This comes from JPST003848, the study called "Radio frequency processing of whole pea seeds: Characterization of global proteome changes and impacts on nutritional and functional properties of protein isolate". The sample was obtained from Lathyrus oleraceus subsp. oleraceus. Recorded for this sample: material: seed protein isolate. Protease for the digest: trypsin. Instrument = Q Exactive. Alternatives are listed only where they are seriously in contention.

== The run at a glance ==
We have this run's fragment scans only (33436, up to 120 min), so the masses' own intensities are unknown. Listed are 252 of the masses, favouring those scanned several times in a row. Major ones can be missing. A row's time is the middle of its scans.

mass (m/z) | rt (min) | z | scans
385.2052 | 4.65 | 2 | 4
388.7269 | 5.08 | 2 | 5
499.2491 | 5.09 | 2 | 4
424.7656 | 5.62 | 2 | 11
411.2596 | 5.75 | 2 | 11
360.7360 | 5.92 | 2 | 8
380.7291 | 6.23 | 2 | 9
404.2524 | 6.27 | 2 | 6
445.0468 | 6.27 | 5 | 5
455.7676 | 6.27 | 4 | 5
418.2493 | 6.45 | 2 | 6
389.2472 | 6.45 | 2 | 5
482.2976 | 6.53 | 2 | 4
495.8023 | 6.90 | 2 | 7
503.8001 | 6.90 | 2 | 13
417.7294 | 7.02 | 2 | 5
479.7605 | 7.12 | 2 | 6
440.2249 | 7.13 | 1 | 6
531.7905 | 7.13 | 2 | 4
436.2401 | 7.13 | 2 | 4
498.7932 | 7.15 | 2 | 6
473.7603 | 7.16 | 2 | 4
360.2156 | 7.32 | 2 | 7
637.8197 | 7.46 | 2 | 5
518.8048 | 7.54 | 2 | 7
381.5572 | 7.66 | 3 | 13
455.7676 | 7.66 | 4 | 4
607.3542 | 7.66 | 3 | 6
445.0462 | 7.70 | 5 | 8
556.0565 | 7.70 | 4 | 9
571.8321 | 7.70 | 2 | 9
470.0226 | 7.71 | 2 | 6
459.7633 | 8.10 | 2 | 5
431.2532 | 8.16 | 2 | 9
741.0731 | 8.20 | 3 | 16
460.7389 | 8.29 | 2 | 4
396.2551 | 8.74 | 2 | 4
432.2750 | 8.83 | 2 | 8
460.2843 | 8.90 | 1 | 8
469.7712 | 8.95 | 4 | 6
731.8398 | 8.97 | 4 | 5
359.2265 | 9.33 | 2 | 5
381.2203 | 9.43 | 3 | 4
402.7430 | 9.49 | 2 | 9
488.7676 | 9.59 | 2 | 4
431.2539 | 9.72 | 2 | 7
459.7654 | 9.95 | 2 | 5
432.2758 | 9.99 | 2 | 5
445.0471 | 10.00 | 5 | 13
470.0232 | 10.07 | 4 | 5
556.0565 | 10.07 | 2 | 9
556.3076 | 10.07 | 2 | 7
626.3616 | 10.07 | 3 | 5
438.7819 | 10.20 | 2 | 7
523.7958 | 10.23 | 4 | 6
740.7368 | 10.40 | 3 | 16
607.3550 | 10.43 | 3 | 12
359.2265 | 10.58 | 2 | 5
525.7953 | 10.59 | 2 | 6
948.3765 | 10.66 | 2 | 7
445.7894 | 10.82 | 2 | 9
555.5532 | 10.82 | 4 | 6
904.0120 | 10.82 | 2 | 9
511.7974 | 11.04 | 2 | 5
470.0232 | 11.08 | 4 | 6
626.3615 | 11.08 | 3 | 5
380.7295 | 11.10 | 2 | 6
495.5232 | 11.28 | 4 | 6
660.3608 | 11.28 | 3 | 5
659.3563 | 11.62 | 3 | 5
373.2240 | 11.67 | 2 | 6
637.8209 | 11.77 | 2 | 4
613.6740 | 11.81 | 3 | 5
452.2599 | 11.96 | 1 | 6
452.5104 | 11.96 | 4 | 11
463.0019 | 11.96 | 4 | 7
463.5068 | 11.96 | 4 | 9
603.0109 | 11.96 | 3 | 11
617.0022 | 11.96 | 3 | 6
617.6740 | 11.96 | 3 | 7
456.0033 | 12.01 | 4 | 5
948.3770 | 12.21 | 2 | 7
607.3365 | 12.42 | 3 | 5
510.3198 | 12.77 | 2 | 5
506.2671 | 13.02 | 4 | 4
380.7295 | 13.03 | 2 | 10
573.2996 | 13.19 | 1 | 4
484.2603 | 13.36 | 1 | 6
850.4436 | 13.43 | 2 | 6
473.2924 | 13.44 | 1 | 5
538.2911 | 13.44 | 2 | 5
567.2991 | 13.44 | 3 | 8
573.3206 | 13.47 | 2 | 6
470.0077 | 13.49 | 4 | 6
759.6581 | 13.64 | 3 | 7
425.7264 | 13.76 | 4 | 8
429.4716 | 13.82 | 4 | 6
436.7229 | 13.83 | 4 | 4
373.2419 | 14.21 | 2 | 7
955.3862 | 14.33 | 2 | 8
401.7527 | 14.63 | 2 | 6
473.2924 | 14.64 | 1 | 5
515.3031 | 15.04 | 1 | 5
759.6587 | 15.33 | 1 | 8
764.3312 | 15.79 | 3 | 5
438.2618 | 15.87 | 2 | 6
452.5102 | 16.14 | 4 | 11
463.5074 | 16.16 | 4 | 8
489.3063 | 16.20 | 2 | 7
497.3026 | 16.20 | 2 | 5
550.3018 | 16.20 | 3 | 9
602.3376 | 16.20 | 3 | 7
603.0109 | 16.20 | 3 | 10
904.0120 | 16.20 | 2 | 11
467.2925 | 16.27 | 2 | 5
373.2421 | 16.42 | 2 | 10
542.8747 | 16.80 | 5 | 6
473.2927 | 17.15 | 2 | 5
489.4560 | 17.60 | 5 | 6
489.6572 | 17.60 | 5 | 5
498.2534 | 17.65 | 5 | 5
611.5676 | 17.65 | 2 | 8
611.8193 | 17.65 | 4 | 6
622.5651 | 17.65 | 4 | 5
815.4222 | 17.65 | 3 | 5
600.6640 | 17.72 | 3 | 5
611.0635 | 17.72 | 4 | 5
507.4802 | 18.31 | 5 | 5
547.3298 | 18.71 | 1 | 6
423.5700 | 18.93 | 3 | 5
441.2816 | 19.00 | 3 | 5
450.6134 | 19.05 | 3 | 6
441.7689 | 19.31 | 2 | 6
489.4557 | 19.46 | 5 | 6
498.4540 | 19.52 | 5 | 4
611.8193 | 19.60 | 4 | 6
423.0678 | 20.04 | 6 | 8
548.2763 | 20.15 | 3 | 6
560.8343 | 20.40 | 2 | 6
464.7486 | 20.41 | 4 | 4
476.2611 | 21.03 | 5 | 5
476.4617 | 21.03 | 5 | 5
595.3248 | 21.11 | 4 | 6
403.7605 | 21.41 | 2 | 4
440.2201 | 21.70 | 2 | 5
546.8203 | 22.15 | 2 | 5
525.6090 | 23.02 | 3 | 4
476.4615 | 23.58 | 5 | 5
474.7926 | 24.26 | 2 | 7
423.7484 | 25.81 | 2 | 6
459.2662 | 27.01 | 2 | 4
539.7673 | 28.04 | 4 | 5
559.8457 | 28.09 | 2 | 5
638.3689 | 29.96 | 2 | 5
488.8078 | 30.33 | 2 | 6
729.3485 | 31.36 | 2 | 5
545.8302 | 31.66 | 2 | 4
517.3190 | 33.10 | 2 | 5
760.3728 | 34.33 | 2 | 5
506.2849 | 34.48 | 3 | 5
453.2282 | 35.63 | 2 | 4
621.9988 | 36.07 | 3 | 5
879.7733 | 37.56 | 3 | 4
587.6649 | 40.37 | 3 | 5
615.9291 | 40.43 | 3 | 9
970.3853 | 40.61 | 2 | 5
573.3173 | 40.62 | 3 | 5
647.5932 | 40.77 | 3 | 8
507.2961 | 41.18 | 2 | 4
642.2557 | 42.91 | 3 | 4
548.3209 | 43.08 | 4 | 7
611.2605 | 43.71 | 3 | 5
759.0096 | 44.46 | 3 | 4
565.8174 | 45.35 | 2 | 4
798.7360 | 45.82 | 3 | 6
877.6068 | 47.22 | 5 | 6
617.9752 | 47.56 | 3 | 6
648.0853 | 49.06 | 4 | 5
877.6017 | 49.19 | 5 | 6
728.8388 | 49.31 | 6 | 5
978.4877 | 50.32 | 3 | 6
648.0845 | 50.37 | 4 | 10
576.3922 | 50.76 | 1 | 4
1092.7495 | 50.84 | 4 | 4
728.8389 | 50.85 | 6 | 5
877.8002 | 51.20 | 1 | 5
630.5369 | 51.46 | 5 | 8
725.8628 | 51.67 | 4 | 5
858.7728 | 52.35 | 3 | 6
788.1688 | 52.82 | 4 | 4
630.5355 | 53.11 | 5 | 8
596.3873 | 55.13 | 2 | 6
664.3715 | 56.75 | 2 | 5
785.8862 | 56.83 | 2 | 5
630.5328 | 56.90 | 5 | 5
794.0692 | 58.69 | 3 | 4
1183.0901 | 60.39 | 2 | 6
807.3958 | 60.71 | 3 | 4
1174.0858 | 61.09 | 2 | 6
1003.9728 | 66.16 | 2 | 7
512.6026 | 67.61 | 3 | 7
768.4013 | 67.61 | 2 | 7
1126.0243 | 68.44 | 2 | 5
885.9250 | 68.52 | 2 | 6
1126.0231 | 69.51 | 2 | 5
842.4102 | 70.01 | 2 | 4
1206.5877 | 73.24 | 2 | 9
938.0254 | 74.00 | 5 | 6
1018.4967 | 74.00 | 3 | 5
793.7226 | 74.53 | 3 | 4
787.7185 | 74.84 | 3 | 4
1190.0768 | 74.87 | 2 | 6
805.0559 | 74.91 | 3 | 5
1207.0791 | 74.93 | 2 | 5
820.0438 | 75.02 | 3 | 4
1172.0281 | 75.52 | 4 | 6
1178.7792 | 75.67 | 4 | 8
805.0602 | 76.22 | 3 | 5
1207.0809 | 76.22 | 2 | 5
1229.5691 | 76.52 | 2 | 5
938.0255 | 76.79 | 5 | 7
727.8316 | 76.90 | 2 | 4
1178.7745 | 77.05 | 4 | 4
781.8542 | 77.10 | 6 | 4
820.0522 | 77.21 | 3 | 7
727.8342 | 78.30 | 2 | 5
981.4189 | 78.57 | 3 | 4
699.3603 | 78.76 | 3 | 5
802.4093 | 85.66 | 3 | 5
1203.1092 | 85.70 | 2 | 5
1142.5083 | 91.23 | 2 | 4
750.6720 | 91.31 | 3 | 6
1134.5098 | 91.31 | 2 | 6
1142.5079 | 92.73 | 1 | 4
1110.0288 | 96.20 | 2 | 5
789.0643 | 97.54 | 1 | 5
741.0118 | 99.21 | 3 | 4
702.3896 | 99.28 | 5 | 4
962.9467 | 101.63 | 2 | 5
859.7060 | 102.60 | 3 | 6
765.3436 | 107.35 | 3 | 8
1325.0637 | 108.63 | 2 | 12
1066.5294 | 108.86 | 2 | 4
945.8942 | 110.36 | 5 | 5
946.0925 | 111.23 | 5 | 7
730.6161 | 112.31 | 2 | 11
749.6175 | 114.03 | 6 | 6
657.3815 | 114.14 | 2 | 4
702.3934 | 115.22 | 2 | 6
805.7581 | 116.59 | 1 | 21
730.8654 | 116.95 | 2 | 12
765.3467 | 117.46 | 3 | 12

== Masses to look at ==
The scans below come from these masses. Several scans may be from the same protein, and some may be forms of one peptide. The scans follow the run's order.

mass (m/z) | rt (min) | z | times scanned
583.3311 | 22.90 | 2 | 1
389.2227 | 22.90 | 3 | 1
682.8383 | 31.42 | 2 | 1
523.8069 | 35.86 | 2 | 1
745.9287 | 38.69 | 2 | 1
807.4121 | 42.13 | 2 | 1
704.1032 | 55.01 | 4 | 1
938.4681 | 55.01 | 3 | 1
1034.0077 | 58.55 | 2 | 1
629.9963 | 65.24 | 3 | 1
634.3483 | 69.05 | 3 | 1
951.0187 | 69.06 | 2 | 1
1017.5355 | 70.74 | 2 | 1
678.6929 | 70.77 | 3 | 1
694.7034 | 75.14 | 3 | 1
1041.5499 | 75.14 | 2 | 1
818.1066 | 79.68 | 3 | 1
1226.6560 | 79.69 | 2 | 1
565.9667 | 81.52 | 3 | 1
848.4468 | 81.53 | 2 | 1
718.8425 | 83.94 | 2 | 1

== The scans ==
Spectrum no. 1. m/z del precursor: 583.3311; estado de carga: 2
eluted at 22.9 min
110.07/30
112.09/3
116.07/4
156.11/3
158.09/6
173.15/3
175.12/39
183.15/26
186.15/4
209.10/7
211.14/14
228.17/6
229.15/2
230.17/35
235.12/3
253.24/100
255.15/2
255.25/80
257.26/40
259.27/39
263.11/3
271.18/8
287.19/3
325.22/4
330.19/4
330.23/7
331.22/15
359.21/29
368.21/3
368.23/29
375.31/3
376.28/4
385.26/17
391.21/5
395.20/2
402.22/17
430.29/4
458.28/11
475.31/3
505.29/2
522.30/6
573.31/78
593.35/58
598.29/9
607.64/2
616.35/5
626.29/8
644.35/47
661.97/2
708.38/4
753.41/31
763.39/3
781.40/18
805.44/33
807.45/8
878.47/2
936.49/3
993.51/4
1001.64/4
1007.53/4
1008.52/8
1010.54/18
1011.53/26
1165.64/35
Peak assignments: {"y1 +R": 175.12, "y3 +PI": 385.26, "y5 +AH": 593.35, "y6 +D": 708.38, "y7 +V": 807.45, "b1 +[+229.1629]-E": 359.21, "b2 +V": 458.28, "b3 +D": 573.31, "b4 +A": 644.35, "b5 +H": 781.40, "b5^2": 391.21, "b6 +P": 878.47, "y1-17": 158.09, "y2-17": 271.18, "y3-17": 368.23, "y4-17": 505.29, "b5-18": 763.39, "a1": 331.22, "a2": 430.29, "a4": 616.35, "a5": 753.41, "PI-28 internal": 183.15, "AH internal": 209.10, "PI internal": 211.14, "HP internal": 235.12, "imm. H": 110.07, "imm. R-17": 112.09, "tag ion": 230.17}
ID: [+229.1629]-EVDAHPIR, very high
From: Pre-tRNA nuclear export protein (KIW84_010203, A0A9D5BB72)

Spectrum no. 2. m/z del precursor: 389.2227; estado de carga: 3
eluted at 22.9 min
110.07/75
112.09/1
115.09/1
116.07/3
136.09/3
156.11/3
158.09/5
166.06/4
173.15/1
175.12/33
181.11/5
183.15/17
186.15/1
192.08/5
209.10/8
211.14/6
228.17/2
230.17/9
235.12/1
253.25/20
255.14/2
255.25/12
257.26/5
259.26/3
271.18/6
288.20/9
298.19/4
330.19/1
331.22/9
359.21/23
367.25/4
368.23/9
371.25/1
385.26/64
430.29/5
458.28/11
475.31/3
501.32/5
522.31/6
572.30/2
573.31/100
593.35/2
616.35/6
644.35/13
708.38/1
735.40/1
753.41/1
The same neutral mass as scan 1, at another charge and at about the same time. The peaks in common include that scan's b1, b2, b3, b4, y1, y3, y5 and y6.
Peak assignments: {"y1 +R": 175.12, "y2 +I": 288.20, "y3 +P": 385.26, "y4 +H": 522.31, "y5 +A": 593.35, "y6 +D": 708.38, "b1 +[+229.1629]-E": 359.21, "b2 +V": 458.28, "b3 +D": 573.31, "b4 +A": 644.35, "y1-17": 158.09, "y2-17": 271.18, "y3-18": 367.25, "y3-17": 368.23, "a1": 331.22, "a2": 430.29, "a4": 616.35, "AH-28 internal": 181.11, "PI-28 internal": 183.15, "AH internal": 209.10, "PI internal": 211.14, "HP internal": 235.12, "imm. H": 110.07, "imm. R-17": 112.09, "tag ion": 230.17}
ID: [+229.1629]-EVDAHPIR, very high
From: Pre-tRNA nuclear export protein (KIW84_010203, A0A9D5BB72)

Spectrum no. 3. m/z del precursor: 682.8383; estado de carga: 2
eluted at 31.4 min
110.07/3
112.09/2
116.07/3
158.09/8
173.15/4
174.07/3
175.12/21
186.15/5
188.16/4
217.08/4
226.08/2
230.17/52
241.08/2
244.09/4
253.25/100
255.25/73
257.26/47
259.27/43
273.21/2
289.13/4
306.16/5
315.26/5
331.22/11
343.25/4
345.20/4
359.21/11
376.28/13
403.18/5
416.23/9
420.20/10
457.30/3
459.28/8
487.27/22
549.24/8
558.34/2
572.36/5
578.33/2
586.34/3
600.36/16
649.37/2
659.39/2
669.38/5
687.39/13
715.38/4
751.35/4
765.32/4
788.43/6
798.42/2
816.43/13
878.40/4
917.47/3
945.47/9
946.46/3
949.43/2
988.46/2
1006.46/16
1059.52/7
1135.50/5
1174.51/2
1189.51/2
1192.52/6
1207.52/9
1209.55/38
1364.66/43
Peak assignments: {"y1 +R": 175.12, "y2 +M": 306.16, "y3 +N": 420.20, "y4 +E": 549.24, "y6 +SE": 765.32, "y7 +L": 878.40, "y9 +GA": 1006.46, "b1 +[+229.1629]-E": 359.21, "b2 +G": 416.23, "b3 +A": 487.27, "b4 +L": 600.36, "b5 +S": 687.39, "b6 +E": 816.43, "b7 +E": 945.47, "b8 +N": 1059.52, "y1-17": 158.09, "y2-17": 289.13, "y3-17": 403.18, "b5-18": 669.38, "b6-18": 798.42, "a1": 331.22, "a3": 459.28, "a4": 572.36, "a5": 659.39, "a6": 788.43, "a7": 917.47, "p": 1364.66, "imm. R-17": 112.09, "tag ion": 230.17}
ID: [+229.1629]-EGALSEENMR, very high
From: Pre-tRNA nuclear export protein (KIW84_010203, A0A9D5BB72)

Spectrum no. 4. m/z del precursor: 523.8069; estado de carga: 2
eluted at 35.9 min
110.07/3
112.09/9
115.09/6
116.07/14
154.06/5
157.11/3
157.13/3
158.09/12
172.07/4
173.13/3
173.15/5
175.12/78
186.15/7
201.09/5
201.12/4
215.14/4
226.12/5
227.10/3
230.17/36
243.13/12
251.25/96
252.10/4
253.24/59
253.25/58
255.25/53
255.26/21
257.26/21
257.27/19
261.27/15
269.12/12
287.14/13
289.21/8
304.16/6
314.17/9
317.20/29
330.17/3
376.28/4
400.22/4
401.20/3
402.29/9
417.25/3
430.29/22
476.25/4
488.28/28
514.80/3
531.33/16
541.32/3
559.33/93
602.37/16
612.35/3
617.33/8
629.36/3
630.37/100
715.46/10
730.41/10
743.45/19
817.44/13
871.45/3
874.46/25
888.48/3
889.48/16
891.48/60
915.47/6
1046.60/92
Peak assignments: {"y1 +R": 175.12, "y2 +E": 304.16, "y3 +I": 417.25, "y4 +A": 488.28, "y5 +E": 617.33, "y6 +L": 730.41, "b1 +[+229.1629]-S": 317.20, "b2 +L": 430.29, "b3 +E": 559.33, "b4 +A": 630.37, "b5 +I": 743.45, "y1-18": 157.11, "y1-17": 158.09, "y2-17": 287.14, "y3-17": 400.22, "b3-18": 541.32, "b4-18": 612.35, "a1": 289.21, "a2": 402.29, "a3": 531.33, "a4": 602.37, "a5": 715.46, "p-18^2": 514.80, "p": 1046.60, "LEA internal": 314.17, "imm. R-17": 112.09, "tag ion": 230.17}
ID: [+229.1629]-SLEAIER, very high
From: Major facilitator superfamily (MFS) profile domain-containing protein (KIW84_012097, A0A9D5BGL9)

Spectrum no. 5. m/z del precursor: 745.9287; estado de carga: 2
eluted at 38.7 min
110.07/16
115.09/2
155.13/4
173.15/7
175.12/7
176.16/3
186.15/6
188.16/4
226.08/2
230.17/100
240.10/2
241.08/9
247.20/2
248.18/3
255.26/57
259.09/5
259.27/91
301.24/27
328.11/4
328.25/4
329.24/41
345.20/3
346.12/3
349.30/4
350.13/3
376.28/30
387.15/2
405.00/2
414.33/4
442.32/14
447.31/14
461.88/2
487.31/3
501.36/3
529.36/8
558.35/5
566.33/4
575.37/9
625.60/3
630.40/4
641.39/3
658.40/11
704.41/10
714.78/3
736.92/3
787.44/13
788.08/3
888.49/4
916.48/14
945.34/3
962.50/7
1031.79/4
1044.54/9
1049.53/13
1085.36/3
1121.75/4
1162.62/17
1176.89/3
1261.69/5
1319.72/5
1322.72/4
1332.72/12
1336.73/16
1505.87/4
Peak assignments: {"y1 +K[+229.1629]": 376.28, "y2 +A": 447.31, "y3 +Q": 575.37, "y4 +E": 704.41, "y6 +EE": 962.50, "y7 +S": 1049.53, "y8 +L": 1162.62, "b1 +[+229.1629]-V": 329.24, "b2 +L": 442.32, "b3 +S": 529.36, "b4 +E": 658.40, "b5 +E": 787.44, "b6 +E": 916.48, "b7 +Q": 1044.54, "y3-17": 558.35, "a1": 301.24, "a2": 414.33, "a3": 501.36, "a4": 630.40, "a6": 888.49, "p-18^2": 736.92, "SEE-18 internal": 328.11, "SEE internal": 346.12, "EEQ internal": 387.15, "tag ion": 230.17}
ID: [+229.1629]-VLSEEEQAK[+229.1629], very high
From: ATPase inhibitor (KIW84_066175, A0A9D4WF23)

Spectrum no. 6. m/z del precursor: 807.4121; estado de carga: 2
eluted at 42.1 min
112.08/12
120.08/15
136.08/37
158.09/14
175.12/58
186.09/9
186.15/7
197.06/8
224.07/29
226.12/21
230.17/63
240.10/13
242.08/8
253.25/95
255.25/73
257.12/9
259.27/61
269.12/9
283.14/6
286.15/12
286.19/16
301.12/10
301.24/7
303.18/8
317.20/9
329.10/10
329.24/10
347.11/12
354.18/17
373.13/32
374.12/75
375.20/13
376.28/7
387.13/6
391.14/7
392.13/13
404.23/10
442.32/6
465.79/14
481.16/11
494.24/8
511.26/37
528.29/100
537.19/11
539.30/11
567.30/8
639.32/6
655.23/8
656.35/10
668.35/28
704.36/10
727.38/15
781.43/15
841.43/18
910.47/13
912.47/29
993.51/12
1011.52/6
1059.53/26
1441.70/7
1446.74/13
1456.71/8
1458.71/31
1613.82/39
Peak assignments: {"y1 +R": 175.12, "y3 +AE": 375.20, "y6 +TVE": 704.36, "b1 +[+229.1629]-S": 317.20, "b2 +S": 404.23, "b3 +Y": 567.30, "b4 +T": 668.35, "b5 +I": 781.43, "b6 +E": 910.47, "b7 +T": 1011.52, "y1-17": 158.09, "y2-18": 286.15, "b7-18": 993.51, "a3": 539.30, "p": 1613.82, "imm. Y": 136.08, "tag ion": 230.17}
ID: [+229.1629]-SSYTIETVEAER, very high
From: COP9 signalosome complex subunit 6 (KIW84_056464, A0A9D4WZK5)

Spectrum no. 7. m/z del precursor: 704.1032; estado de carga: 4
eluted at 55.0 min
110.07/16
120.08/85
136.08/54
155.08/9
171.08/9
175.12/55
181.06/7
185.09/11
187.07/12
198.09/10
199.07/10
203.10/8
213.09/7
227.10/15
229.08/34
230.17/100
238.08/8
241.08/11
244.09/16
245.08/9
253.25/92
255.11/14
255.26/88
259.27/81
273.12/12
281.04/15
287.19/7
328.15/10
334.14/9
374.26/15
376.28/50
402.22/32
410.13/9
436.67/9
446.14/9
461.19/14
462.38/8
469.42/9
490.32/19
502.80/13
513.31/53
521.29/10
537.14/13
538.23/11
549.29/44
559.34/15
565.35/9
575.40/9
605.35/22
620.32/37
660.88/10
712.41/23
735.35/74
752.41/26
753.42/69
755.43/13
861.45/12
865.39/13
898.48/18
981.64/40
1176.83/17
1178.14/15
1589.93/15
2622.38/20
Peak assignments: {"y1 +R": 175.12, "y6^2": 502.80, "y7^2 +I": 559.34, "y13^2": 861.45, "b1 +[+229.1629]-G": 287.19, "b2 +D": 402.22, "b3 +F": 549.29, "b4 +A": 620.32, "b5 +D": 735.35, "a3": 521.29, "DFA internal": 334.14, "imm. F": 120.08, "tag ion": 230.17}
ID: [+229.1629]-GDFADENNATTESDIEETLK[+229.1629]R, high
From: phosphoenolpyruvate carboxylase (KIW84_044165, A0A9D5ASN8)

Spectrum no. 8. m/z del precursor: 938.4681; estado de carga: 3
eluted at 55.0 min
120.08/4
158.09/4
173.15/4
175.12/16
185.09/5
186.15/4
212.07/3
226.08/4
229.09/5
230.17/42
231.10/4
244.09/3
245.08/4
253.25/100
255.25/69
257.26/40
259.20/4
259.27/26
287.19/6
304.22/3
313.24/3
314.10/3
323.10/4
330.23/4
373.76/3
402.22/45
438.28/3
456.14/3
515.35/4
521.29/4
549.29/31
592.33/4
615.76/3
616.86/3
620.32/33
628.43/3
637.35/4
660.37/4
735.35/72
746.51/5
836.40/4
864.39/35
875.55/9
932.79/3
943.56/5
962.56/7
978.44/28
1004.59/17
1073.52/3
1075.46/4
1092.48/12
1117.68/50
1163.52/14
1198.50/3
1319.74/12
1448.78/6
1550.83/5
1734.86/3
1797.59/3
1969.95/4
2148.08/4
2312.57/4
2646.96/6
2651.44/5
The same neutral mass as scan 7, in a different charge state and at about the same time. Recurring here: that scan's b1, b2, b3, b4, b5 and y1.
Peak assignments: {"y1 +R": 175.12, "y4 +TLK[+229.1629]": 746.51, "y4^2": 373.76, "y5 +E": 875.55, "y5^2": 438.28, "y6 +E": 1004.59, "y7 +I": 1117.68, "y8^2 +D": 616.86, "y9 +S": 1319.74, "y9^2": 660.37, "y10 +E": 1448.78, "b1 +[+229.1629]-G": 287.19, "b2 +D": 402.22, "b3 +F": 549.29, "b4 +A": 620.32, "b5 +D": 735.35, "b6 +E": 864.39, "b7 +N": 978.44, "b8 +N": 1092.48, "b9 +A": 1163.52, "y1-17": 158.09, "y2-17": 515.35, "y3-17": 628.43, "b8-17": 1075.46, "a1": 259.20, "a3": 521.29, "a4": 592.33, "a6": 836.40, "p-17^3": 932.79, "EN-18 internal": 226.08, "NN internal": 229.09, "TE internal": 231.10, "EN internal": 244.09, "DE internal": 245.08, "imm. F": 120.08, "tag ion": 230.17}
ID: [+229.1629]-GDFADENNATTESDIEETLK[+229.1629]R, very high
From: phosphoenolpyruvate carboxylase (KIW84_044165, A0A9D5ASN8)

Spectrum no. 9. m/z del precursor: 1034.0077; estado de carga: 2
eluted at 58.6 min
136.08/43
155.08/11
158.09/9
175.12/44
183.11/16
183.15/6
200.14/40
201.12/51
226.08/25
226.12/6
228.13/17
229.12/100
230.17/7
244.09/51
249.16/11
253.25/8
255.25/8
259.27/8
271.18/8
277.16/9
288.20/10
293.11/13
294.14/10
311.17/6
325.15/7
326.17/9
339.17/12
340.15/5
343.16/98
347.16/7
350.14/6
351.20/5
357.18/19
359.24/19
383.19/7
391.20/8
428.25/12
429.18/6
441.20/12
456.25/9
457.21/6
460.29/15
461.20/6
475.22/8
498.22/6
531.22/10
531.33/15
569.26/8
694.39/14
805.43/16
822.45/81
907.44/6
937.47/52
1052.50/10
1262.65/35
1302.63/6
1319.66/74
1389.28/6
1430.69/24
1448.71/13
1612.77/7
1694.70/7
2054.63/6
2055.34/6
Peak assignments: {"y1 +R": 175.12, "y2 +I": 288.20, "y3 +A": 359.24, "y4 +T": 460.29, "y5 +A": 531.33, "y6 +Y": 694.39, "y7 +Q": 822.45, "y8 +D": 937.47, "y9 +D": 1052.50, "y11 +PL": 1262.65, "y12 +G": 1319.66, "y13 +E": 1448.71, "b2 +VE": 229.12, "b3 +N": 343.16, "b4 +L": 456.25, "y1-17": 158.09, "y2-17": 271.18, "y7-17": 805.43, "y12-17": 1302.63, "y13-18": 1430.69, "b3-18": 325.15, "a2": 201.12, "a4": 428.25, "GP internal": 155.08, "NL-28 internal": 200.14, "EN-18 internal": 226.08, "NL internal": 228.13, "EN internal": 244.09, "LY-28 internal": 249.16, "LY internal": 277.16, "YE internal": 293.11, "PLD internal": 326.17, "ENL-18 internal": 339.17, "YEG internal": 350.14, "ENL internal": 357.18, "GPLD internal": 383.19, "NLY internal": 391.20, "PLDD internal": 441.20, "PLDDQ internal": 569.26, "imm. Y": 136.08}
ID: VENLYEGPLDDQYATAIR, very high
From: Pre-tRNA nuclear export protein (KIW84_010203, A0A9D5BB72)

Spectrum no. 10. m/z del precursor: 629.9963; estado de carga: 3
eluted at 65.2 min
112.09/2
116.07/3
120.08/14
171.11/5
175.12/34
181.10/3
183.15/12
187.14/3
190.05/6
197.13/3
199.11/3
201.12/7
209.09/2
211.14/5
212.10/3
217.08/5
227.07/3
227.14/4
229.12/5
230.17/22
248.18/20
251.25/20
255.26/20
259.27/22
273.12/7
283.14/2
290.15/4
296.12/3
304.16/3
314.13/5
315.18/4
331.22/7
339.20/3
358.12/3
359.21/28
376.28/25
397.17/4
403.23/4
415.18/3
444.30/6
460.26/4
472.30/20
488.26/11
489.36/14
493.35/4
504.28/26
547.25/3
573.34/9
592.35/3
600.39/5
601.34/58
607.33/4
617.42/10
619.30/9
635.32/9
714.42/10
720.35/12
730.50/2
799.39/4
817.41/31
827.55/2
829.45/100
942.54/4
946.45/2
Peak assignments: {"y1 +R": 175.12, "y2 +D": 290.15, "y3 +I": 403.23, "y4 +T": 504.28, "y5 +D": 619.30, "y6 +T": 720.35, "y7 +P": 817.41, "y8 +E": 946.45, "b1 +[+229.1629]-E": 359.21, "b2 +I": 472.30, "b3 +E": 601.34, "b4 +I": 714.42, "b5 +D": 829.45, "b6 +I": 942.54, "y2-17": 273.12, "y7-18": 799.39, "y11-18^2": 635.32, "a1": 331.22, "a2": 444.30, "a3": 573.34, "PT-28 internal": 171.11, "PT-18 internal": 181.10, "PT internal": 199.11, "ID-28 internal": 201.12, "TD internal": 217.08, "ID internal": 229.12, "PTD-18 internal": 296.12, "PTD internal": 314.13, "PTDT internal": 415.18, "imm. R-17": 112.09, "tag ion": 230.17}
ID: [+229.1629]-EIEIDIEPTDTIDR, very high
From: NEDD8 protein (KIW84_073930, A0A9D4ZZQ2)

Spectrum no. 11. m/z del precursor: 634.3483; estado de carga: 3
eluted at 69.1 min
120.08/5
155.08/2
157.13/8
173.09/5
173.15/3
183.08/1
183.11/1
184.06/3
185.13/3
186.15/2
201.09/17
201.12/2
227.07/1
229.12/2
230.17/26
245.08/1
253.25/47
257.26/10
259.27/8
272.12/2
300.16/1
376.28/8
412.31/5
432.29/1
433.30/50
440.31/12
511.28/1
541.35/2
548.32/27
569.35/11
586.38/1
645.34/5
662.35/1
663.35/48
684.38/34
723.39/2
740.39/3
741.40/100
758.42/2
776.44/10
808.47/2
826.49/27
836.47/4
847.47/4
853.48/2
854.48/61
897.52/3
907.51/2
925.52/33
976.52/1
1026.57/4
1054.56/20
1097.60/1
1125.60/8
Peak assignments: {"y1 +K[+229.1629]": 376.28, "y2 +G": 433.30, "y3 +D": 548.32, "y4 +D": 663.35, "y5 +I": 776.44, "y6 +A": 847.47, "y7 +E": 976.52, "b2 +[+229.1629]-PL": 440.31, "b3 +E": 569.35, "b4 +D": 684.38, "b5 +G": 741.40, "b6 +L": 854.48, "b7 +A": 925.52, "b8 +E": 1054.56, "b9 +A": 1125.60, "y4-18": 645.34, "y5-18": 758.42, "b5-18": 723.39, "b6-18": 836.47, "b7-18": 907.51, "a2": 412.31, "a3": 541.35, "a6": 826.49, "a7": 897.52, "a8": 1026.57, "a9": 1097.60, "LA-28 internal": 157.13, "AE-28 internal": 173.09, "AE-18 internal": 183.08, "LA internal": 185.13, "AE internal": 201.09, "ID-28 internal": 201.12, "ED-18 internal": 227.07, "ID internal": 229.12, "ED internal": 245.08, "AEA internal": 272.12, "AID internal": 300.16, "tag ion": 230.17}
ID: [+229.1629]-PLEDGLAEAIDDGK[+229.1629], very high
From: Pre-tRNA nuclear export protein (KIW84_010203, A0A9D5BB72)

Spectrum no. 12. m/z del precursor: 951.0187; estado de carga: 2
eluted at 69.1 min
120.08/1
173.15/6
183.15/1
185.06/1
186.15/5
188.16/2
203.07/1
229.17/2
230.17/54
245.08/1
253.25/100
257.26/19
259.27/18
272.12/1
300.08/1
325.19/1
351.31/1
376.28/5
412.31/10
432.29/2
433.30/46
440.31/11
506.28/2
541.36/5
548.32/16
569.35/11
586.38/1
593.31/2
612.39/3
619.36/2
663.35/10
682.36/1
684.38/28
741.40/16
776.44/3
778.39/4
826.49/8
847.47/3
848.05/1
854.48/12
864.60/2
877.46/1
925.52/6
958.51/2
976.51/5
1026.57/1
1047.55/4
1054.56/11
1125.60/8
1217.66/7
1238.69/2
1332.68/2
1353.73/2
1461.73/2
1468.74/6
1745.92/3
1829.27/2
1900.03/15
The same neutral mass as scan 11, in a different charge state and at about the same time. Recurring here: scan 11's b9, y1, y2, y3, y4, y5, y6 and y7.
Peak assignments: {"y1 +K[+229.1629]": 376.28, "y2 +G": 433.30, "y3 +D": 548.32, "y4 +D": 663.35, "y5 +I": 776.44, "y6 +A": 847.47, "y7 +E": 976.51, "y8 +A": 1047.55, "y10 +GL": 1217.66, "y11 +D": 1332.68, "y12 +E": 1461.73, "b2 +[+229.1629]-PL": 440.31, "b3 +E": 569.35, "b4 +D": 684.38, "b5 +G": 741.40, "b6 +L": 854.48, "b7 +A": 925.52, "b8 +E": 1054.56, "b9 +A": 1125.60, "b10 +I": 1238.69, "b12 +DD": 1468.74, "y7-18": 958.51, "a2": 412.31, "a3": 541.36, "a6": 826.49, "a8": 1026.57, "ED internal": 245.08, "AEA internal": 272.12, "tag ion": 230.17}
ID: [+229.1629]-PLEDGLAEAIDDGK[+229.1629], very high
From: Pre-tRNA nuclear export protein (KIW84_010203, A0A9D5BB72)

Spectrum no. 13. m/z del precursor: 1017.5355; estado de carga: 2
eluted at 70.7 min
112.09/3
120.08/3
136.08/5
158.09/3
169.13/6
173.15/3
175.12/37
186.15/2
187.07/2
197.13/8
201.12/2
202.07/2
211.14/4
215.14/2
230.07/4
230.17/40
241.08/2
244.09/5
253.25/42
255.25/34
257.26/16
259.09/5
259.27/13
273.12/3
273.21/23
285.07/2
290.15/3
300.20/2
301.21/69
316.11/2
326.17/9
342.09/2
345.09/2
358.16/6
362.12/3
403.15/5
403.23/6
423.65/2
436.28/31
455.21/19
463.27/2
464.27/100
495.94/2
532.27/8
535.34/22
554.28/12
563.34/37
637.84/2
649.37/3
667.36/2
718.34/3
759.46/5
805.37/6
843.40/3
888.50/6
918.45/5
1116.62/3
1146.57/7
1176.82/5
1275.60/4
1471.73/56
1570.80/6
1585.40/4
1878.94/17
Peak assignments: {"y1 +R": 175.12, "y2 +D": 290.15, "y3 +I": 403.23, "y4 +E": 532.27, "y6 +GE": 718.34, "y7 +S": 805.37, "y8 +L": 918.45, "y10 +EV": 1146.57, "y11 +E": 1275.60, "y13 +PV": 1471.73, "y14 +V": 1570.80, "b1 +[+229.1629]-A": 301.21, "b2 +Y": 464.27, "b3 +V": 563.34, "b5 +PV": 759.46, "b6 +E": 888.50, "b8 +EV": 1116.62, "y1-17": 158.09, "y2-17": 273.12, "a1": 273.21, "a2": 436.28, "a3": 535.34, "VP-28 internal": 169.13, "GE internal": 187.07, "VP internal": 197.13, "LS internal": 201.12, "EE-18 internal": 241.08, "EE internal": 259.09, "GEE internal": 316.11, "PVE internal": 326.17, "VEE internal": 358.16, "SGEE internal": 403.15, "PVEE internal": 455.21, "PVEEV internal": 554.28, "PVEEVL internal": 667.36, "imm. R-17": 112.09, "imm. Y": 136.08, "tag ion": 230.17}
ID: [+229.1629]-AYVPVEEVLSGEEIDR, very high
From: Phospholipase D (KIW84_058313, A0A9D4X3I6)

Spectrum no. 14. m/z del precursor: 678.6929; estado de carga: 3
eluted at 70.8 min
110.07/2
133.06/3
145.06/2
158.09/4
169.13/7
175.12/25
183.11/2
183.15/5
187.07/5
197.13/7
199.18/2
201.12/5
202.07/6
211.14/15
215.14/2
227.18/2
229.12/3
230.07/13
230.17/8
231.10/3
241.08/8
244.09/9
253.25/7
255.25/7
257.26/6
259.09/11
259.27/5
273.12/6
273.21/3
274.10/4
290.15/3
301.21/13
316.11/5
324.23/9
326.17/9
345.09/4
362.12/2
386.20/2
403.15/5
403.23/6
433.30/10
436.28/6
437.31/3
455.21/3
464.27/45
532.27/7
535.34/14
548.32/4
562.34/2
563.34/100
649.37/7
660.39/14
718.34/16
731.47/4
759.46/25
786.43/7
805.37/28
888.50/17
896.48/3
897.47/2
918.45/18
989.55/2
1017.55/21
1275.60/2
Same neutral mass as scan 13, in a different charge state and at about the same time. The peaks in common include scan 13's y1, y2, y3, y4, y6, y7, y8 and y11.
Peak assignments: {"y1 +R": 175.12, "y2 +D": 290.15, "y3 +I": 403.23, "y4 +E": 532.27, "y6 +GE": 718.34, "y7 +S": 805.37, "y8 +L": 918.45, "y11 +EEV": 1275.60, "b1 +[+229.1629]-A": 301.21, "b2 +Y": 464.27, "b3 +V": 563.34, "b4 +P": 660.39, "b5 +V": 759.46, "b6 +E": 888.50, "b7 +E": 1017.55, "y1-17": 158.09, "y2-17": 273.12, "y3-17": 386.20, "a1": 273.21, "a2": 436.28, "a3": 535.34, "a5": 731.47, "a7": 989.55, "SG internal": 145.06, "VP-28 internal": 169.13, "LS-18 internal": 183.11, "GE internal": 187.07, "VP internal": 197.13, "LS internal": 201.12, "VE internal": 229.12, "EE-28 internal": 231.10, "EE-18 internal": 241.08, "EE internal": 259.09, "SGE internal": 274.10, "GEE internal": 316.11, "PVE internal": 326.17, "SGEE internal": 403.15, "PVEE internal": 455.21, "tag ion": 230.17}
ID: [+229.1629]-AYVPVEEVLSGEEIDR, very high
From: Phospholipase D (KIW84_058313, A0A9D4X3I6)

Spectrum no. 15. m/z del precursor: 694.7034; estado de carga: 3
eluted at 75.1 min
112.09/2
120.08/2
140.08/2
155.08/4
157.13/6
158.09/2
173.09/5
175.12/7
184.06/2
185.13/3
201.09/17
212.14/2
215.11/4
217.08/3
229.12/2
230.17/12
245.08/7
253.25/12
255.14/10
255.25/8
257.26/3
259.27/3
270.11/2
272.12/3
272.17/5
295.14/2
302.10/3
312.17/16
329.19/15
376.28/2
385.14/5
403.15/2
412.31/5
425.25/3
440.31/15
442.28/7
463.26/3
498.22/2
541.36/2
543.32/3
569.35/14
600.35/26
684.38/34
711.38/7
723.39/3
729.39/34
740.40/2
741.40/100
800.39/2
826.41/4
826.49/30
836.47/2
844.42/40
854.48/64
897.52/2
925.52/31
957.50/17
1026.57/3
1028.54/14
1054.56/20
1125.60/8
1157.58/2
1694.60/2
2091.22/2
Peak assignments: {"y1 +R": 175.12, "y2 +P": 272.17, "y3 +G": 329.19, "y4 +I": 442.28, "y5 +T": 543.32, "y6 +G": 600.35, "y7 +E": 729.39, "y8 +D": 844.42, "y9 +I": 957.50, "y10 +A": 1028.54, "y11 +E": 1157.58, "b2 +[+229.1629]-PL": 440.31, "b3 +E": 569.35, "b4 +D": 684.38, "b5 +G": 741.40, "b6 +L": 854.48, "b7 +A": 925.52, "b8 +E": 1054.56, "b9 +A": 1125.60, "y1-17": 158.09, "y2-17": 255.14, "y3-17": 312.17, "y4-17": 425.25, "y7-18": 711.38, "y8-18": 826.41, "b5-18": 723.39, "b6-18": 836.47, "a2": 412.31, "a3": 541.36, "a6": 826.49, "a7": 897.52, "a8": 1026.57, "GP internal": 155.08, "LA-28 internal": 157.13, "AE-28 internal": 173.09, "LA internal": 185.13, "AE internal": 201.09, "ED-28 internal": 217.08, "ID internal": 229.12, "ED internal": 245.08, "AEA internal": 272.12, "EDG internal": 302.10, "DEGT internal": 403.15, "imm. R-17": 112.09, "tag ion": 230.17}
ID: [+229.1629]-PLEDGLAEAIDEGTIGPR, very high
From: a variant or close relative of Pre-tRNA nuclear export protein (KIW84_010203, A0A9D5BB72)

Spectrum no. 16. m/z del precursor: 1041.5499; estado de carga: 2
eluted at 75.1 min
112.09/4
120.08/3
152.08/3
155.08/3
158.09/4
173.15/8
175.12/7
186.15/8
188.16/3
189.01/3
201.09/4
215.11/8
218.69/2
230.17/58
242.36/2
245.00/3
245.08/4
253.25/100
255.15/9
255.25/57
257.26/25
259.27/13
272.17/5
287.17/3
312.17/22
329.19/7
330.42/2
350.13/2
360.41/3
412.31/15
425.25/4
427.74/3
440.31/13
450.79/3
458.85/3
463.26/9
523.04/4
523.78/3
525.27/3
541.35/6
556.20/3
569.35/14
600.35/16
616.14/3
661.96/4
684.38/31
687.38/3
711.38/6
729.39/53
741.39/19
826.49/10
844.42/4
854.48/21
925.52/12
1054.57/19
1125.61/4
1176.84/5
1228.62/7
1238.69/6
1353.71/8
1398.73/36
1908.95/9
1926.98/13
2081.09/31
Same neutral mass as scan 15, in a different charge state and at about the same time. The peaks in common include scan 15's b8, b9, y1, y2, y3, y6, y7 and y8.
Peak assignments: {"y1 +R": 175.12, "y2 +P": 272.17, "y3 +G": 329.19, "y6 +GTI": 600.35, "y7 +E": 729.39, "y8 +D": 844.42, "y12": 1228.62, "y14 +GL": 1398.73, "b2 +[+229.1629]-PL": 440.31, "b3 +E": 569.35, "b4 +D": 684.38, "b5 +G": 741.39, "b6 +L": 854.48, "b7 +A": 925.52, "b8 +E": 1054.57, "b9 +A": 1125.61, "b10 +I": 1238.69, "b11 +D": 1353.71, "y1-17": 158.09, "y2-17": 255.15, "y3-17": 312.17, "y4-17": 425.25, "y7-18": 711.38, "a2": 412.31, "a3": 541.35, "a6": 826.49, "GP internal": 155.08, "AE internal": 201.09, "ED internal": 245.08, "imm. R-17": 112.09, "tag ion": 230.17}
ID: [+229.1629]-PLEDGLAEAIDEGTIGPR, very high
From: a variant or close relative of Pre-tRNA nuclear export protein (KIW84_010203, A0A9D5BB72)

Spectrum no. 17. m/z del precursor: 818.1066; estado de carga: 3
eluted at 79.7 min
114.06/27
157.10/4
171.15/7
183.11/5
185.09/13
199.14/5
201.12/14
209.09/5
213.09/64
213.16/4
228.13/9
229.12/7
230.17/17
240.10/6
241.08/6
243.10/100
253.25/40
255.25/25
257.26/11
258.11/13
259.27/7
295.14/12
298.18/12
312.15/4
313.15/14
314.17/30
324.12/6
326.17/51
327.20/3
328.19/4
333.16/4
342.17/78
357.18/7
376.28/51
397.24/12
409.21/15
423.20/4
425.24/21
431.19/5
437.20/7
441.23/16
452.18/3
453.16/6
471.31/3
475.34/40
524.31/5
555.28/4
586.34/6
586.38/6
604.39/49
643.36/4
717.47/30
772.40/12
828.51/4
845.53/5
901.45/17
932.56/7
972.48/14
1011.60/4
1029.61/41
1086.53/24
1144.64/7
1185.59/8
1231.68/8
Peak assignments: {"y1 +K[+229.1629]": 376.28, "y2 +V": 475.34, "y3 +E": 604.39, "y4 +I": 717.47, "y5 +Q": 845.53, "y6 +S": 932.56, "y7 +P": 1029.61, "y8 +D": 1144.64, "y9 +S": 1231.68, "b1 +[+42.0106]-A": 114.06, "b2 +E": 243.10, "b3 +V": 342.17, "b4 +V": 441.23, "y3-18": 586.38, "y5-17": 828.51, "y7-18": 1011.60, "a3": 314.17, "PS-28 internal": 157.10, "VV-28 internal": 171.15, "PS internal": 185.09, "VV internal": 199.14, "EV-28 internal": 201.12, "PD internal": 213.09, "IV internal": 213.16, "VQ internal": 228.13, "EV internal": 229.12, "QE-18 internal": 240.10, "QE internal": 258.11, "PSQ-18 internal": 295.14, "PSQ internal": 313.15, "PDI internal": 326.17, "VVQ internal": 327.20, "EVV internal": 328.19, "VQE internal": 357.18, "PDIV internal": 425.24, "PDIVV internal": 524.31, "PSQIE internal": 555.28, "tag ion": 230.17}
ID: [+42.0106]-AEVVQEPDIVVSDPSQIEVK[+229.1629], very high
From: Ribosomal protein S5 (KIW84_062458, A0A9D4W5X4)

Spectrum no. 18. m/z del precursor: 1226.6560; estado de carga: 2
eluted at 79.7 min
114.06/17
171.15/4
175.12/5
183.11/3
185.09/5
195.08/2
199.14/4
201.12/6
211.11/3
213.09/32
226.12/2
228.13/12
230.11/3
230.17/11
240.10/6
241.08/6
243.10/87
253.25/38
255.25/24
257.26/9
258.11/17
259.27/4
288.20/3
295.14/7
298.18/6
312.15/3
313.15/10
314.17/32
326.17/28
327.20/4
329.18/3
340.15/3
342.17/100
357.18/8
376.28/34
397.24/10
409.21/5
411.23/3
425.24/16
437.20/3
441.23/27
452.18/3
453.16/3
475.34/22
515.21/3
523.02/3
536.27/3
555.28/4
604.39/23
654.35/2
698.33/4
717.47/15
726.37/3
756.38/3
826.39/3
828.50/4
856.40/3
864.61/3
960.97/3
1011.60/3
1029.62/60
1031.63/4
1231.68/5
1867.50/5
Same neutral mass as scan 17, in a different charge state and at about the same time. Recurring here: that scan's b3, b4, y1, y2, y3, y4, y7 and y9.
Peak assignments: {"y1 +K[+229.1629]": 376.28, "y2 +V": 475.34, "y3 +E": 604.39, "y4 +I": 717.47, "y7 +PSQ": 1029.62, "y9 +SD": 1231.68, "b1 +[+42.0106]-A": 114.06, "b2 +E": 243.10, "b3 +V": 342.17, "b4 +V": 441.23, "b6 +QE": 698.33, "y5-17": 828.50, "y7-18": 1011.60, "a3": 314.17, "VV-28 internal": 171.15, "PS internal": 185.09, "VV internal": 199.14, "PD internal": 213.09, "VQ internal": 228.13, "QE-28 internal": 230.11, "QE-18 internal": 240.10, "QE internal": 258.11, "PSQ-18 internal": 295.14, "PSQ internal": 313.15, "PDI internal": 326.17, "VVQ internal": 327.20, "SQI internal": 329.18, "VQE internal": 357.18, "PDIV internal": 425.24, "PSQIE internal": 555.28, "PSQIEV internal": 654.35, "tag ion": 230.17}
ID: [+42.0106]-AEVVQEPDIVVSDPSQIEVK[+229.1629], very high
From: Ribosomal protein S5 (KIW84_062458, A0A9D4W5X4)

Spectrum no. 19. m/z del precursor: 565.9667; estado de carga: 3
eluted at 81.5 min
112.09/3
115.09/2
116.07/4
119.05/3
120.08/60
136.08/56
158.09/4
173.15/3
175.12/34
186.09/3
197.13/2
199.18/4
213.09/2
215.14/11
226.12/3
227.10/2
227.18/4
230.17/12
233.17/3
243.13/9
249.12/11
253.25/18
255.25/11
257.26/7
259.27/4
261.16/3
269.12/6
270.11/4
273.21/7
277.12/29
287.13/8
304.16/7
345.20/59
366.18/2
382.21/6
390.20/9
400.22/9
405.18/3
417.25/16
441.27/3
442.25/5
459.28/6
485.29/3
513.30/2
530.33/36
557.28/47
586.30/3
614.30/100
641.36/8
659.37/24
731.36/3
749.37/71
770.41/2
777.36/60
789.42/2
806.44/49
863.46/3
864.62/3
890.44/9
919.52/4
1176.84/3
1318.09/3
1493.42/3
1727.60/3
Peak assignments: {"y1 +R": 175.12, "y2 +E": 304.16, "y3 +L": 417.25, "y4 +I": 530.33, "y5 +E": 659.37, "y6 +F": 806.44, "y7 +I": 919.52, "b1 +[+229.1629]-D": 345.20, "b2 +P": 442.25, "b3 +D": 557.28, "b4 +G": 614.30, "b5 +Y": 777.36, "b6 +I": 890.44, "y1-17": 158.09, "y2-17": 287.13, "y3-17": 400.22, "y4-17": 513.30, "y5-18": 641.36, "a4": 586.30, "a5": 749.37, "IL-28 internal": 199.18, "PD internal": 213.09, "EI-28 internal": 215.14, "IL internal": 227.18, "IF-28 internal": 233.17, "EI internal": 243.13, "FE-28 internal": 249.12, "IF internal": 261.16, "PDG internal": 270.11, "FE internal": 277.12, "IFE internal": 390.20, "imm. R-17": 112.09, "imm. F": 120.08, "imm. Y": 136.08, "tag ion": 230.17}
ID: [+229.1629]-DPDGYIFEILER, very high
From: Lactoylglutathione lyase (KIW84_014886, A0A9D5BNS8)

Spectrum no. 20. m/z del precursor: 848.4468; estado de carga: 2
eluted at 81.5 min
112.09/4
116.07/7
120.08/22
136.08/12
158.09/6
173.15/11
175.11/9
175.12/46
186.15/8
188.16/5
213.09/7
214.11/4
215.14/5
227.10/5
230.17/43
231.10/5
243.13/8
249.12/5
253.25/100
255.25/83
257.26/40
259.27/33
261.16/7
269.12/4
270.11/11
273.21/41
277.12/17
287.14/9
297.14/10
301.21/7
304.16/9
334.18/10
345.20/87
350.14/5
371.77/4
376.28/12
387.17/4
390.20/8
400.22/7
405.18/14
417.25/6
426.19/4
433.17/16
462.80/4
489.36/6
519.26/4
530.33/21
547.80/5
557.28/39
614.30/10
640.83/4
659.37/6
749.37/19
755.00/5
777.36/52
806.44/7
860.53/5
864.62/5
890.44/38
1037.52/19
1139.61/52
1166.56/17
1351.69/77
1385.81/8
Same neutral mass as scan 19, at another charge and at about the same time. Recurring here: that scan's b5, b6, y1, y2, y3, y4, y5 and y6.
Peak assignments: {"y1 +R": 175.12, "y2 +E": 304.16, "y3 +L": 417.25, "y4 +I": 530.33, "y5 +E": 659.37, "y6 +F": 806.44, "y9 +GYI": 1139.61, "y11 +PD": 1351.69, "b1 +[+229.1629]-D": 345.20, "b3 +PD": 557.28, "b4 +G": 614.30, "b5 +Y": 777.36, "b6 +I": 890.44, "b7 +F": 1037.52, "b8 +E": 1166.56, "y1-17": 158.09, "y2-17": 287.14, "y3-17": 400.22, "a5": 749.37, "PD internal": 213.09, "EI-28 internal": 215.14, "EI internal": 243.13, "FE-28 internal": 249.12, "IF internal": 261.16, "PDG internal": 270.11, "FE internal": 277.12, "GYI internal": 334.18, "IFE internal": 390.20, "PDGY internal": 433.17, "imm. R-17": 112.09, "imm. F": 120.08, "imm. Y": 136.08, "tag ion": 230.17}
ID: [+229.1629]-DPDGYIFEILER, very high
From: Lactoylglutathione lyase (KIW84_014886, A0A9D5BNS8)

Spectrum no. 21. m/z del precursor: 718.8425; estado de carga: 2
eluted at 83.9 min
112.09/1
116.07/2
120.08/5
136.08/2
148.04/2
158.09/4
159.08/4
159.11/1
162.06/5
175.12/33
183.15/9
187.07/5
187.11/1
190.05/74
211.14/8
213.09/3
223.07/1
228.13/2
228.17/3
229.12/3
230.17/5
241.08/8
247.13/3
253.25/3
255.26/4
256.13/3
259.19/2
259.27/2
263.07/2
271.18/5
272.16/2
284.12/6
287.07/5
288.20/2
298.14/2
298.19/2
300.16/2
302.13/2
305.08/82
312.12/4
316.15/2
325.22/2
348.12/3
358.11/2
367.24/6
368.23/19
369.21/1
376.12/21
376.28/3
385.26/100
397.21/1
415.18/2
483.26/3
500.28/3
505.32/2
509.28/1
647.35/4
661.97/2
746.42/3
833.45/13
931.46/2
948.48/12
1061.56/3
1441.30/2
Peak assignments: {"y1 +R": 175.12, "y2 +L": 288.20, "y3 +P": 385.26, "y4 +D": 500.28, "y5 +F": 647.35, "y6 +V": 746.42, "y7 +S": 833.45, "y8 +D": 948.48, "y9 +I": 1061.56, "b1 +[+42.0106]-M[+15.9949]": 190.05, "b2 +D": 305.08, "b3 +A": 376.12, "y1-17": 158.09, "y2-17": 271.18, "y3-18": 367.24, "y3-17": 368.23, "y4-17": 483.26, "y8-17": 931.46, "b2-64": 241.08, "b2-18": 287.07, "b3-64": 312.12, "b3-18": 358.11, "a1": 162.06, "a3": 348.12, "DA-28 internal": 159.08, "SV-28 internal": 159.11, "PL-28 internal": 183.15, "DA internal": 187.07, "SV internal": 187.11, "PL internal": 211.14, "DP internal": 213.09, "ID internal": 229.12, "DSV-18 internal": 284.12, "IDS-18 internal": 298.14, "DAI internal": 300.16, "DSV internal": 302.13, "IDS internal": 316.15, "DAID internal": 415.18, "imm. R-17": 112.09, "imm. F": 120.08}
ID: [+42.0106]-M[+15.9949]DAIDSVFDPLR, very high
From: Protein transport protein Sec61 subunit gamma (KIW84_040530, A0A9D5AIP6)

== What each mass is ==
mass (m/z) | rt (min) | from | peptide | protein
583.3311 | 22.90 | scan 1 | [+229.1629]-EVDAHPIR | Pre-tRNA nuclear export protein (A0A9D5BB72)
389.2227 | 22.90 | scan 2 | [+229.1629]-EVDAHPIR | Pre-tRNA nuclear export protein (A0A9D5BB72)
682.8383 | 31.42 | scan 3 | [+229.1629]-EGALSEENMR | Pre-tRNA nuclear export protein (A0A9D5BB72)
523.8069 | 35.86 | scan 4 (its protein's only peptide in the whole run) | [+229.1629]-SLEAIER | Major facilitator superfamily (MFS) profile domain-containing protein (A0A9D5BGL9) (rests on one peptide)
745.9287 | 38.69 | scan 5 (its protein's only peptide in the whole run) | [+229.1629]-VLSEEEQAK[+229.1629] | ATPase inhibitor (A0A9D4WF23) (rests on one peptide)
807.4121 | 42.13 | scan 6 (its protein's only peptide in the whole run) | [+229.1629]-SSYTIETVEAER | COP9 signalosome complex subunit 6 (A0A9D4WZK5) (rests on one peptide)
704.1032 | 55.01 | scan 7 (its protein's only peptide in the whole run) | [+229.1629]-GDFADENNATTESDIEETLK[+229.1629]R | phosphoenolpyruvate carboxylase (A0A9D5ASN8) (rests on one peptide)
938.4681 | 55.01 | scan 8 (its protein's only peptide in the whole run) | [+229.1629]-GDFADENNATTESDIEETLK[+229.1629]R | phosphoenolpyruvate carboxylase (A0A9D5ASN8) (rests on one peptide)
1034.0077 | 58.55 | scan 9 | VENLYEGPLDDQYATAIR | Pre-tRNA nuclear export protein (A0A9D5BB72)
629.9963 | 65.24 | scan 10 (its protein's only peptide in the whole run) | [+229.1629]-EIEIDIEPTDTIDR | NEDD8 protein (A0A9D4ZZQ2) (rests on one peptide)
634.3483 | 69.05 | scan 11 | [+229.1629]-PLEDGLAEAIDDGK[+229.1629] | Pre-tRNA nuclear export protein (A0A9D5BB72)
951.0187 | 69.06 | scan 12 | [+229.1629]-PLEDGLAEAIDDGK[+229.1629] | Pre-tRNA nuclear export protein (A0A9D5BB72)
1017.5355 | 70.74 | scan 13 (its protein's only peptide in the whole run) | [+229.1629]-AYVPVEEVLSGEEIDR | Phospholipase D (A0A9D4X3I6) (rests on one peptide)
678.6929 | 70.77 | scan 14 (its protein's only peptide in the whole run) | [+229.1629]-AYVPVEEVLSGEEIDR | Phospholipase D (A0A9D4X3I6) (rests on one peptide)
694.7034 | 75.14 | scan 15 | [+229.1629]-PLEDGLAEAIDEGTIGPR | a variant or close relative of Pre-tRNA nuclear export protein (A0A9D5BB72)
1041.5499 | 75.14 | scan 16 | [+229.1629]-PLEDGLAEAIDEGTIGPR | a variant or close relative of Pre-tRNA nuclear export protein (A0A9D5BB72)
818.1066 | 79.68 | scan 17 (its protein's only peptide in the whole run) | [+42.0106]-AEVVQEPDIVVSDPSQIEVK[+229.1629] | Ribosomal protein S5 (A0A9D4W5X4) (rests on one peptide)
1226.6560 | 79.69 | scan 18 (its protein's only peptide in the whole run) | [+42.0106]-AEVVQEPDIVVSDPSQIEVK[+229.1629] | Ribosomal protein S5 (A0A9D4W5X4) (rests on one peptide)
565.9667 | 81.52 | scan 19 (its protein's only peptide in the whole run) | [+229.1629]-DPDGYIFEILER | Lactoylglutathione lyase (A0A9D5BNS8) (rests on one peptide)
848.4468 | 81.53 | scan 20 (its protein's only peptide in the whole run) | [+229.1629]-DPDGYIFEILER | Lactoylglutathione lyase (A0A9D5BNS8) (rests on one peptide)
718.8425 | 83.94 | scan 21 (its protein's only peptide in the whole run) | [+42.0106]-M[+15.9949]DAIDSVFDPLR | Protein transport protein Sec61 subunit gamma (A0A9D5AIP6) (rests on one peptide)

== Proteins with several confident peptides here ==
- Scans 1, 2, 3, 9, 11, 12, 15 and 16: 5 peptides of Pre-tRNA nuclear export protein (KIW84_010203, A0A9D5BB72) or of its close relatives.